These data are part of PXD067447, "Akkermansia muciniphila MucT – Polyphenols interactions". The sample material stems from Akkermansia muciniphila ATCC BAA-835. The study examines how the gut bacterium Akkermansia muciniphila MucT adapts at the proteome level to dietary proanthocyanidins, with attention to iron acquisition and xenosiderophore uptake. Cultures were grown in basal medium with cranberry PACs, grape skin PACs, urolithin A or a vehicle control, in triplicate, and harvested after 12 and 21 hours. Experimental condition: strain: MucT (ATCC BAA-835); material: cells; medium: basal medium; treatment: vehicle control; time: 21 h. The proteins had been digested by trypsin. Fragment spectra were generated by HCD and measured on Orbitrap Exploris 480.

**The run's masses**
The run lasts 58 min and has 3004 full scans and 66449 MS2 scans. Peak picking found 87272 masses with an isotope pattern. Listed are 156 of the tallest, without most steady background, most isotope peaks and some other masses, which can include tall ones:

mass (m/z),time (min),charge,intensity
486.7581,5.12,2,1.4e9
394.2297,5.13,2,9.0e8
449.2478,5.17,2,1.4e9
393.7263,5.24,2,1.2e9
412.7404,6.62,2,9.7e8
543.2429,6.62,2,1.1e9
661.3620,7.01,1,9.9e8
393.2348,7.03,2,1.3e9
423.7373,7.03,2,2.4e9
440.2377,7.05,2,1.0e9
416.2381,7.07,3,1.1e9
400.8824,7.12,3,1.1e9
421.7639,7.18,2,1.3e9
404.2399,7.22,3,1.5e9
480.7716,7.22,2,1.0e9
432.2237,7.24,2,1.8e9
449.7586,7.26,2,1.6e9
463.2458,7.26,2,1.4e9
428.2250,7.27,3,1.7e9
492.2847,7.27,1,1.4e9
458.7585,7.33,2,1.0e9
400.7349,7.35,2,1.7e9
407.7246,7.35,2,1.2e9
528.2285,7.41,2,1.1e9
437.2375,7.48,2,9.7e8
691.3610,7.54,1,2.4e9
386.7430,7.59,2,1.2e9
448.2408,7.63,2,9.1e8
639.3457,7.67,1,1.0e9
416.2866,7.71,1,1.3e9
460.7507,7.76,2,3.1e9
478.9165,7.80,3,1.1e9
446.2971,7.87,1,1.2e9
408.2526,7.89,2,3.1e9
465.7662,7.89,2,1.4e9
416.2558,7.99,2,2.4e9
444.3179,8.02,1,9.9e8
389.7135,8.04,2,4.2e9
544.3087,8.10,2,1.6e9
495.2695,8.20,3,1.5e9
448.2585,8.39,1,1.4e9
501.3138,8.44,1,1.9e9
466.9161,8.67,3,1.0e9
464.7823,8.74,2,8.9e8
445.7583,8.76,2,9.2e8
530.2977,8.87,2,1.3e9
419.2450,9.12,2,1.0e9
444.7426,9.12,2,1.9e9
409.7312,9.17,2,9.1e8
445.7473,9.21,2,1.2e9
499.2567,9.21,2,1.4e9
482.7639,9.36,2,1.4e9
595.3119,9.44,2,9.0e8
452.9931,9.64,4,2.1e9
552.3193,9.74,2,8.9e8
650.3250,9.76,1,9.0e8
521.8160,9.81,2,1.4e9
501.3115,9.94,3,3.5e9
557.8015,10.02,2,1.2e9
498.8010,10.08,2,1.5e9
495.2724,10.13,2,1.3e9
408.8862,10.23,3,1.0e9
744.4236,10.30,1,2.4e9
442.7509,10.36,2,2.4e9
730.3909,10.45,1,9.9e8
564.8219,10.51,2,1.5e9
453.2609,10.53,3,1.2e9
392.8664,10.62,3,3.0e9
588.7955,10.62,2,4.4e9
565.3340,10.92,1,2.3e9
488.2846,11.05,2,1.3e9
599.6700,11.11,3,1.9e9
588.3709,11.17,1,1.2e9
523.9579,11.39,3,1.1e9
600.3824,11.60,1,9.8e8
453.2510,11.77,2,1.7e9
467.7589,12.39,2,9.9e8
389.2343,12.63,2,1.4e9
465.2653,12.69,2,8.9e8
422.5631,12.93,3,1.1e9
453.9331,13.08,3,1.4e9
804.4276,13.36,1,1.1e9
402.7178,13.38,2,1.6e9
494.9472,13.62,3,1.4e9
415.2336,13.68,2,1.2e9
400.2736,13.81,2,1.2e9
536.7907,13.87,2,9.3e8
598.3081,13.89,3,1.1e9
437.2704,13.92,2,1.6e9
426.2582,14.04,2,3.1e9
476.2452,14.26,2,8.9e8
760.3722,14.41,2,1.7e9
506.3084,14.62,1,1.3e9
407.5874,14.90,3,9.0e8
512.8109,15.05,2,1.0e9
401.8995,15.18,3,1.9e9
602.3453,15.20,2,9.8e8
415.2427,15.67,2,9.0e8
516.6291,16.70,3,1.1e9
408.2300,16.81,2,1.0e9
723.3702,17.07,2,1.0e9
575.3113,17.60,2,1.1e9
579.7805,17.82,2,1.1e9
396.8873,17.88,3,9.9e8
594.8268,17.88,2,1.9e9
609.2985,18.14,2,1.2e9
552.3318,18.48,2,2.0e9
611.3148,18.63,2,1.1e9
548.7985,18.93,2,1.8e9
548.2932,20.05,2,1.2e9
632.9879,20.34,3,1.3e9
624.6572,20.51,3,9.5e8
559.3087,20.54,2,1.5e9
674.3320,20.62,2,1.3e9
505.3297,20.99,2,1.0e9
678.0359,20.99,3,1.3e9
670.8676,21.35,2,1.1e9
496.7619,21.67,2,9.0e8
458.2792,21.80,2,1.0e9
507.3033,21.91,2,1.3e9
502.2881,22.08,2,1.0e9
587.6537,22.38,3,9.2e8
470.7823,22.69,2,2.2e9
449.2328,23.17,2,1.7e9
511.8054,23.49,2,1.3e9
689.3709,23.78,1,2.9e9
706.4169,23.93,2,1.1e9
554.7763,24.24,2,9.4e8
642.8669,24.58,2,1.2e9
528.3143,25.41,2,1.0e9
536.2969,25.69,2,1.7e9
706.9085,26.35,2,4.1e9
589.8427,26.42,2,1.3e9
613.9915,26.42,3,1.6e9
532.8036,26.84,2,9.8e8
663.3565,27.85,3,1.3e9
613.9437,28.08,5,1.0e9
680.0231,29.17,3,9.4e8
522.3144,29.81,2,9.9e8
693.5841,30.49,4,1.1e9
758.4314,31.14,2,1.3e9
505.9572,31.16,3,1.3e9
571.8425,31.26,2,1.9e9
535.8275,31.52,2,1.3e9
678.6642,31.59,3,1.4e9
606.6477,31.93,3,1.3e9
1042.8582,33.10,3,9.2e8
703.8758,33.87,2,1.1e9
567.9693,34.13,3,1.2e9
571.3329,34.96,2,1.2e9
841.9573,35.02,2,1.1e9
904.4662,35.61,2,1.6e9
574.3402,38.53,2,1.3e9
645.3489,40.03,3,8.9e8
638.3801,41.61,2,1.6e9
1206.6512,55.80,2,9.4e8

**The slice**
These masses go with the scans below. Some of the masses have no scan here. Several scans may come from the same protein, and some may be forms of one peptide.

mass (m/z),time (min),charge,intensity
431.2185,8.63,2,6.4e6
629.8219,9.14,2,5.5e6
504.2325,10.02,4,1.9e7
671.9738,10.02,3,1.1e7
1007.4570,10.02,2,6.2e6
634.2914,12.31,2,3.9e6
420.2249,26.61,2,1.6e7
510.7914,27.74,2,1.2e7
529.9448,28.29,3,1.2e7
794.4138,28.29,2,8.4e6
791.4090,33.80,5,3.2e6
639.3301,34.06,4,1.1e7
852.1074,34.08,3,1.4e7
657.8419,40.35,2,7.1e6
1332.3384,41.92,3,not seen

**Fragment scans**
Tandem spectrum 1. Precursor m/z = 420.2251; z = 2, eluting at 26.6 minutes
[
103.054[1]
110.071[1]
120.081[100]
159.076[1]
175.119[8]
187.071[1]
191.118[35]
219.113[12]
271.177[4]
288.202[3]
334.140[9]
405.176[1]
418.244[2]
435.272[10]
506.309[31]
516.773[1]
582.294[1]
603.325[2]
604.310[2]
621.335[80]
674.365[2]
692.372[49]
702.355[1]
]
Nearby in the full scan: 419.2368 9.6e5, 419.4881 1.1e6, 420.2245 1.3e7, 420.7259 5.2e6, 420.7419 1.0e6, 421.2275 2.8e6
Best candidate: FADAFIR 99%
Source protein: Ribonuclease R (rnr, B2UQL2)
Identified fragments: 175.119 y1, 288.202 y2, 435.272 y3, 506.309 y4, 621.335 y5, 692.372 y6, 219.113 b2, 334.140 b3, 405.176 b4, 271.177 y2-NH3, 418.244 y3-NH3, 603.325 y5-H2O, 604.310 y5-NH3, 674.365 y6-H2O, 191.118 a2, 159.076 AD-CO internal, 187.071 AD internal, 120.081 imm. F

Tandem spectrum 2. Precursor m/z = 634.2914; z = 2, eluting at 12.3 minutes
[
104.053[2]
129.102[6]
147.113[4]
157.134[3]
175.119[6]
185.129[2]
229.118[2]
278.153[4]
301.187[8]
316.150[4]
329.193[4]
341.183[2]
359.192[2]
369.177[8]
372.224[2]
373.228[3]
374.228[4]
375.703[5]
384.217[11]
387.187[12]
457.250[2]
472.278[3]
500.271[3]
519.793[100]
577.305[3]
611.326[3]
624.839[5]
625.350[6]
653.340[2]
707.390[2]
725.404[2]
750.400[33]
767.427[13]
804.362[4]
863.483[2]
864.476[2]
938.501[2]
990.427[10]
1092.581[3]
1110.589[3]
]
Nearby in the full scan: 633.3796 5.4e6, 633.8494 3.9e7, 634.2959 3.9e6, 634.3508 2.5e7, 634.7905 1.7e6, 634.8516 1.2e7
Best candidate: NRFSSPDADMK 90%
Source protein: Ribonuclease R (rnr, B2UQL2)
Identified fragments: 147.113 y1, 278.153 y2, 804.362 b7, 990.427 b9, 129.102 y1-H2O, 104.053 imm. M
Further peaks fit a co-eluting peptide: LDSAIPGRQPGR/2 at m/z 633.85, with 175.119 y1, 229.118 b2, 316.150 b3, 329.193 y3, 387.187 b4, 457.250 y4, 500.271 b5, 767.427 y7, 938.501 b9, 1092.581 b11

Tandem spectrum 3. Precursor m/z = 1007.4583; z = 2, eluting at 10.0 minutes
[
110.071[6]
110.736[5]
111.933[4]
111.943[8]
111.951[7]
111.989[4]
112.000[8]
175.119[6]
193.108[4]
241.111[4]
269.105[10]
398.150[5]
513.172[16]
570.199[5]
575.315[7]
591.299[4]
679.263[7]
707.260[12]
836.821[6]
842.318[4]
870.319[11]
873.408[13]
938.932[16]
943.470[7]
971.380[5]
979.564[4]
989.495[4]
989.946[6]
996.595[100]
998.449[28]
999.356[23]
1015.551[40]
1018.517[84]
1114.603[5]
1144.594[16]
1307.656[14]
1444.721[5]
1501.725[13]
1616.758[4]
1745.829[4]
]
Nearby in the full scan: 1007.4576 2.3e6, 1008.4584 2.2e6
Best candidate: HMEDGHYEPQSKSELAR 99%
Source protein: Ribonuclease R (rnr, B2UQL2)
Identified fragments: 175.119 y1, 575.315 y5, 1015.551 y9, 1144.594 y10, 1307.656 y11, 1444.721 y12, 1501.725 y13, 1616.758 y14, 1745.829 y15, 873.408 y15²⁺, 938.932 y16²⁺, 269.105 b2, 398.150 b3, 513.172 b4, 570.199 b5, 707.260 b6, 870.319 b7, 999.356 b8, 241.111 a2, 679.263 a6, 998.449 precursor-H2O²⁺, 110.071 imm. H

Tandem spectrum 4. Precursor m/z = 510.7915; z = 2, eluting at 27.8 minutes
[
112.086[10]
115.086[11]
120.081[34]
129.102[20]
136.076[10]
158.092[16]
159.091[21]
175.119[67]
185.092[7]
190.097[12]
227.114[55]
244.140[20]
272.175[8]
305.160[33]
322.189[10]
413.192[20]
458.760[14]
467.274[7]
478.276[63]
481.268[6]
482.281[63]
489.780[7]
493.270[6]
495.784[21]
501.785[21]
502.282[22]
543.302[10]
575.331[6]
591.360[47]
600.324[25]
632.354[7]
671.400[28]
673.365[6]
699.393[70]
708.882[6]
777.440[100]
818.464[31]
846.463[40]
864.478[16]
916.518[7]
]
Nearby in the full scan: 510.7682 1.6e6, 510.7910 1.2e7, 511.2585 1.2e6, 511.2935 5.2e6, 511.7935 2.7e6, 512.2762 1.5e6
Best candidate: SRWLGVFR 99%
Source protein: Ribonuclease R (rnr, B2UQL2)
Identified fragments: 175.119 y1, 322.189 y2, 478.276 y4, 591.360 y5, 777.440 y6, 467.274 y7²⁺, 244.140 b2, 543.302 b4, 600.324 b5, 699.393 b6, 846.463 b7, 158.092 y1-NH3, 305.160 y2-NH3, 916.518 y7-NH3, 458.760 y7-NH3²⁺, 227.114 b2-NH3, 413.192 b3-NH3, 671.400 a6, 818.464 a7, 501.785 precursor-H2O²⁺, 502.282 precursor-NH3²⁺, 112.086 imm. R-NH3, 120.081 imm. F, 159.091 imm. W

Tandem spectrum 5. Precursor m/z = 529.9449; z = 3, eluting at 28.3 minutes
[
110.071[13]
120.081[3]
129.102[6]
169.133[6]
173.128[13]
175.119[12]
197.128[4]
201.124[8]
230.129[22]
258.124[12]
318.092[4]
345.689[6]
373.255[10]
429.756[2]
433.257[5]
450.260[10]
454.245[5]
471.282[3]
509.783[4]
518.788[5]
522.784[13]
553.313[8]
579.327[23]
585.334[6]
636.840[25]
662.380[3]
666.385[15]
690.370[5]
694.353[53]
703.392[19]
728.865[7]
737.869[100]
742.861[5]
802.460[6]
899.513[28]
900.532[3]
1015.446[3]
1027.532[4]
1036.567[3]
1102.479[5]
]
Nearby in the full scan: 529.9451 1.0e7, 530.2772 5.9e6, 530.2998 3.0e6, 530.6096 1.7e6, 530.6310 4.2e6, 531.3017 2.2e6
Best candidate: LSDDLCSLRPDVVR 99%
Source protein: Ribonuclease R (rnr, B2UQL2)
Identified fragments: 175.119 y1, 373.255 y3, 585.334 y5, 471.282 y8²⁺, 522.784 y9²⁺, 579.327 y10²⁺, 636.840 y11²⁺, 694.353 y12²⁺, 737.869 y13²⁺, 201.124 b2, 1027.532 y9-NH3, 728.865 y13-H2O²⁺, 173.128 a2, 318.092 SDD internal

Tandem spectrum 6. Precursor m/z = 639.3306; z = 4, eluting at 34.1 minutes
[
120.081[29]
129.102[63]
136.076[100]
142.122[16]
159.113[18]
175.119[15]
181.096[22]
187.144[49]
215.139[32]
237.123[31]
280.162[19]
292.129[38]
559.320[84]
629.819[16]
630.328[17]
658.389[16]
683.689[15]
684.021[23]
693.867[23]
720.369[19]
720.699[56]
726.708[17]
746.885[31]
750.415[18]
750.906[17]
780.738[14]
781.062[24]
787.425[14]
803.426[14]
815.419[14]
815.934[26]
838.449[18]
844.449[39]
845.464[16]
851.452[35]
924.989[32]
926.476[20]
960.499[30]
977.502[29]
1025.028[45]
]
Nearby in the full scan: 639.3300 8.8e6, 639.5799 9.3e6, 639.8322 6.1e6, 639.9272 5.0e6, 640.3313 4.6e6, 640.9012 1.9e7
Best candidate: LTYQEAFAMLKGNDKGEVPSTVR 99%
Source protein: Ribonuclease R (rnr, B2UQL2)
Identified fragments: 175.119 y1, 559.320 y5, 280.162 y5²⁺, 658.389 y6, 787.425 y7, 844.449 y8, 629.819 y12²⁺, 693.867 y13²⁺, 750.415 y14²⁺, 815.934 y15²⁺, 851.452 y16²⁺, 924.989 y17²⁺, 960.499 y18²⁺, 1025.028 y19²⁺, 683.689 y19³⁺, 780.738 y21³⁺, 215.139 b2, 187.144 a2, 292.129 YQ internal, 120.081 imm. F, 136.076 imm. Y, 684.021 y19³⁺ 13C

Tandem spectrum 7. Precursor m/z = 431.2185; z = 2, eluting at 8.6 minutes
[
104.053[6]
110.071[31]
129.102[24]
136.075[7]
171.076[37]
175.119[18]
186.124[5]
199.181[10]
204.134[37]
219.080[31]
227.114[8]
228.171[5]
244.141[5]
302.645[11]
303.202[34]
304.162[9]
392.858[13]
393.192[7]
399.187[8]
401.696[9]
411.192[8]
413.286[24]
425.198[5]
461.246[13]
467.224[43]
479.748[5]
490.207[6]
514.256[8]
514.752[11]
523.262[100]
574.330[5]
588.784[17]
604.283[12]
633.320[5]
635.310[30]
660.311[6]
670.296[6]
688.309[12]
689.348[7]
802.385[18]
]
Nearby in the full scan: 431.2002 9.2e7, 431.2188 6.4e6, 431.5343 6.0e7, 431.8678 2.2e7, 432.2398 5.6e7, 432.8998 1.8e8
Best candidate: VEEVTER 60%
Source protein: Ribonuclease R (rnr, B2UQL2), if the peptide is right
Identified fragments: 175.119 y1, 304.162 y2, 633.320 y5
Further peaks fit a co-eluting peptide: DMSRPTHYER/3 at m/z 431.20, with 467.224 y3, 490.207 b4, 604.283 y4, 688.309 b6, 802.385 y6

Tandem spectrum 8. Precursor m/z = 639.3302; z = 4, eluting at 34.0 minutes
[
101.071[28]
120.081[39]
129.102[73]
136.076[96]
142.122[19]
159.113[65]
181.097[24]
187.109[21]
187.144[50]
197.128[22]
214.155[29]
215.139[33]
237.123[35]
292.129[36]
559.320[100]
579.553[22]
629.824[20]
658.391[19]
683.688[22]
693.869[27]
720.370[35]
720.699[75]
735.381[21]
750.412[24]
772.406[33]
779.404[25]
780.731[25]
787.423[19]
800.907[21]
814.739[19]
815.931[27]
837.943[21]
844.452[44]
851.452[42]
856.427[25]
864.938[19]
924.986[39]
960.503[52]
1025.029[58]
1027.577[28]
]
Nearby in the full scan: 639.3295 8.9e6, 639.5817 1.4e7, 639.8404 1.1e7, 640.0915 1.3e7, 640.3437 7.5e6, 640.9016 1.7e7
The same precursor as scan 6 and at about the same time. The peaks in common include that scan's y14²⁺, y15²⁺, y16²⁺, y17²⁺, y18²⁺, y19²⁺, y19³⁺ and y21³⁺.
Best candidate: LTYQEAFAMLKGNDKGEVPSTVR 99%
Source protein: Ribonuclease R (rnr, B2UQL2)
Identified fragments: 559.320 y5, 658.391 y6, 787.423 y7, 844.452 y8, 629.824 y12²⁺, 693.869 y13²⁺, 750.412 y14²⁺, 815.931 y15²⁺, 851.452 y16²⁺, 924.986 y17²⁺, 960.503 y18²⁺, 1025.029 y19²⁺, 683.688 y19³⁺, 780.731 y21³⁺, 215.139 b2, 197.128 b2-H2O, 187.144 a2, 292.129 YQ internal, 101.071 imm. Q, 120.081 imm. F, 136.076 imm. Y

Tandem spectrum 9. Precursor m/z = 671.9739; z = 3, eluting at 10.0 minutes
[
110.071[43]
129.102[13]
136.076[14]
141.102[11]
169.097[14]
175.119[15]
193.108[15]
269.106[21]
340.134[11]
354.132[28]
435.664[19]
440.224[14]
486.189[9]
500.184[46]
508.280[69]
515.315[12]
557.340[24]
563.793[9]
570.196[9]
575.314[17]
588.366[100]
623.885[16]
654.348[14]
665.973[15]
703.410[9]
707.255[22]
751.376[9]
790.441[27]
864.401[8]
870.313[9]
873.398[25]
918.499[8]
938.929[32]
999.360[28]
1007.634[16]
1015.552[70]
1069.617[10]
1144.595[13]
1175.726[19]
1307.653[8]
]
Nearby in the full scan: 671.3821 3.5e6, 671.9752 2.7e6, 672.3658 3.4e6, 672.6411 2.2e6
Same neutral mass as scan 3, in a different charge state and at about the same time. The peaks in common include scan 3's b7, b8, y1, y5, y9, y10, y11 and y16²⁺.
Best candidate: HMEDGHYEPQSKSELAR 99%
Source protein: Ribonuclease R (rnr, B2UQL2)
Identified fragments: 175.119 y1, 575.314 y5, 703.410 y6, 790.441 y7, 918.499 y8, 1015.552 y9, 508.280 y9²⁺, 1144.595 y10, 1307.653 y11, 751.376 y13²⁺, 938.929 y16²⁺, 269.106 b2, 570.196 b5, 707.255 b6, 354.132 b6²⁺, 870.313 b7, 435.664 b7²⁺, 999.360 b8, 500.184 b8²⁺, 563.793 y10-H2O²⁺, 864.401 y15-H2O²⁺, 665.973 precursor-H2O³⁺, 110.071 imm. H, 136.076 imm. Y

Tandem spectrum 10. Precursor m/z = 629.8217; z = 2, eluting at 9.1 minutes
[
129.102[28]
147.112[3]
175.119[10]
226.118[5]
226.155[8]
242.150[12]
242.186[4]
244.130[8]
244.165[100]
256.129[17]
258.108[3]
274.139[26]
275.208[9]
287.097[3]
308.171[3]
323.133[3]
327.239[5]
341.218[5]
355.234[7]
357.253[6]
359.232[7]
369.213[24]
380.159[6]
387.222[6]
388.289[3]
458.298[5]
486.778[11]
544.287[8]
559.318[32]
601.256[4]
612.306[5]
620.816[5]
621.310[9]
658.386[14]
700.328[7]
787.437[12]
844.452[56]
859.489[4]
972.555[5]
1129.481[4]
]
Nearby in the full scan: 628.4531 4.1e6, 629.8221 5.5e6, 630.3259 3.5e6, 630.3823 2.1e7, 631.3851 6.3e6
Compared with scan 8, the neutral mass is about 1295.66 Da lighter. Shared peaks include scan 8's y5, y6, y7 and y8.
Best candidate: GNDKGEVPSTVR 99%
Source protein: Ribonuclease R (rnr, B2UQL2)
Identified fragments: 175.119 y1, 559.318 y5, 658.386 y6, 787.437 y7, 844.452 y8, 972.555 y9, 486.778 y9²⁺, 544.287 y10²⁺, 287.097 b3, 601.256 b6, 700.328 b7, 620.816 precursor-H2O²⁺, 621.310 precursor-NH3²⁺

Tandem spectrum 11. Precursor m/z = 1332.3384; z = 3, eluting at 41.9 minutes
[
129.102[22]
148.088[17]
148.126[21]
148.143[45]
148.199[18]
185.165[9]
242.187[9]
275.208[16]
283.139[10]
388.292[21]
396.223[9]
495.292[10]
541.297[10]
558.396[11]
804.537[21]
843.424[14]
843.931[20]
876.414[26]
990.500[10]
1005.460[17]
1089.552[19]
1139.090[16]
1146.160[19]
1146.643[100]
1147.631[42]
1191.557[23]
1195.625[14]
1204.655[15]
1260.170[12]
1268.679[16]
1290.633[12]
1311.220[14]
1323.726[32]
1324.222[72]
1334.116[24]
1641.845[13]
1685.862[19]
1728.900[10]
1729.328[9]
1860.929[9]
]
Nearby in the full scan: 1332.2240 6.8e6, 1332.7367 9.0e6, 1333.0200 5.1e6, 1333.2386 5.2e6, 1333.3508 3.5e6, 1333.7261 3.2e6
Best candidate: VLGDGVSSPSSIELAEKPAMEVLPGQLVSVEPITCGEEK 60%
Source protein: Ribonuclease R (rnr, B2UQL2), if the peptide is right
Identified fragments: 876.414 y8, 1005.460 y9, 1191.557 y11, 1290.633 y12, 1685.862 y16, 843.424 y16²⁺, 541.297 b6, 129.102 y1-H2O, 1195.625 b24-NH3²⁺, 185.165 a2, 242.187 a3, 843.931 y16²⁺ 13C

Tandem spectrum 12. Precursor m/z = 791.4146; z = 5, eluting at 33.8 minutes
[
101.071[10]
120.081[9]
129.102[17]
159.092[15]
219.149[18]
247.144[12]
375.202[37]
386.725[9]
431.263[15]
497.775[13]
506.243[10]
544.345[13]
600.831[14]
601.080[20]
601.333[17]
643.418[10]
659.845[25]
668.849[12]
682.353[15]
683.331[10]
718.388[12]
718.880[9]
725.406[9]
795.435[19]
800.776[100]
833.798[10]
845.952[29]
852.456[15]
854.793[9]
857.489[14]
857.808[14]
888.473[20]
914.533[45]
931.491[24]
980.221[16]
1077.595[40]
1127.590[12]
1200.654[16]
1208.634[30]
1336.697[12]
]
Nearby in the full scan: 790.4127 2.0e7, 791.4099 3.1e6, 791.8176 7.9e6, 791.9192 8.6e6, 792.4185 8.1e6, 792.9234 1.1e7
Best candidate: KGDPAAAALGWDTEAVPELELKPNHLGTALDGDRVAVR 60%
Source protein: Ribonuclease R (rnr, B2UQL2), if the peptide is right
Identified fragments: 386.725 y7²⁺, 845.952 y16²⁺, 725.406 y20³⁺, 1200.654 y22²⁺, 800.776 y22³⁺, 833.798 y23³⁺, 682.353 b8, 795.435 b9, 852.456 b10, 683.331 b14-H2O²⁺, 159.092 imm. W
Further peaks fit a co-eluting peptide: FVQMYGDVVLGVQK/2 at m/z 791.92, with 247.144 b2, 375.202 b3, 431.263 y4, 506.243 b4, 544.345 y5, 643.418 y6, 914.533 y9, 1077.595 y10, 1208.634 y11, 1336.697 y12

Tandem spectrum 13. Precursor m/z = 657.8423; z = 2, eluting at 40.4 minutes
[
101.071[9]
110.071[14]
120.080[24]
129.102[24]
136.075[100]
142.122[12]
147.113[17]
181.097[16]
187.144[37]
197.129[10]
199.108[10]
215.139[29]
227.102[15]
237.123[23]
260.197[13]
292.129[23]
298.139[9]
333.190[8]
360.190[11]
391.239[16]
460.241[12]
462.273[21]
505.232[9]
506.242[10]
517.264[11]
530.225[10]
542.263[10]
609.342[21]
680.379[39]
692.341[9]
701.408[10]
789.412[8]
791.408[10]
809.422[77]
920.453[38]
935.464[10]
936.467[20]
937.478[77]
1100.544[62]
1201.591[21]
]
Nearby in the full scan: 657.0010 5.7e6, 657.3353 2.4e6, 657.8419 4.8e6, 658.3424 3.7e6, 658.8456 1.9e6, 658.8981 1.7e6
Best candidate: LTYQEAFAMLK 99%
Source protein: Ribonuclease R (rnr, B2UQL2)
Identified fragments: 147.113 y1, 260.197 y2, 391.239 y3, 462.273 y4, 609.342 y5, 680.379 y6, 809.422 y7, 937.478 y8, 1100.544 y9, 1201.591 y10, 215.139 b2, 129.102 y1-H2O, 791.408 y7-H2O, 920.453 y8-NH3, 460.241 y8-H2O²⁺, 542.263 y9-NH3²⁺, 197.129 b2-H2O, 360.190 b3-H2O, 187.144 a2, 292.129 YQ internal, 101.071 imm. Q, 120.080 imm. F, 136.075 imm. Y

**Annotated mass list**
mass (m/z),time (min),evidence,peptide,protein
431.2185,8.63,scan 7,VEEVTER (uncertain),"rnr, if the peptide is right"
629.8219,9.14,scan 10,GNDKGEVPSTVR,rnr
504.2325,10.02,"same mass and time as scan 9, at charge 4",HMEDGHYEPQSKSELAR,rnr
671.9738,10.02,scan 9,HMEDGHYEPQSKSELAR,rnr
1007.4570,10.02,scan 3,HMEDGHYEPQSKSELAR,rnr
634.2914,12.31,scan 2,NRFSSPDADMK,rnr
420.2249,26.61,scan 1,FADAFIR,rnr
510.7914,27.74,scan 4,SRWLGVFR,rnr
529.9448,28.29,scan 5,LSDDLCSLRPDVVR,rnr
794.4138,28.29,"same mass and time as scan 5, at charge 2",LSDDLCSLRPDVVR,rnr
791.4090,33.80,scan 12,KGDPAAAALGWDTEAVPELELKPNHLGTALDGDRVAVR (uncertain),"rnr, if the peptide is right"
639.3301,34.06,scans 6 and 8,LTYQEAFAMLKGNDKGEVPSTVR,rnr
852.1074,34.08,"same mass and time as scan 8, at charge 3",LTYQEAFAMLKGNDKGEVPSTVR,rnr
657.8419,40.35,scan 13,LTYQEAFAMLK,rnr
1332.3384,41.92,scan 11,VLGDGVSSPSSIELAEKPAMEVLPGQLVSVEPITCGEEK (uncertain),"rnr, if the peptide is right"

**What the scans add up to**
- Scans 1, 2, 3, 4, 5, 6, 8, 9, 10 and 13: 8 peptides of Ribonuclease R (rnr, B2UQL2). These scans cover residues 12-28, 141-151, 163-170, 350-363, 383-389 and 394-416 of its 756 residues. Scans 7, 11 and 12 may belong here too.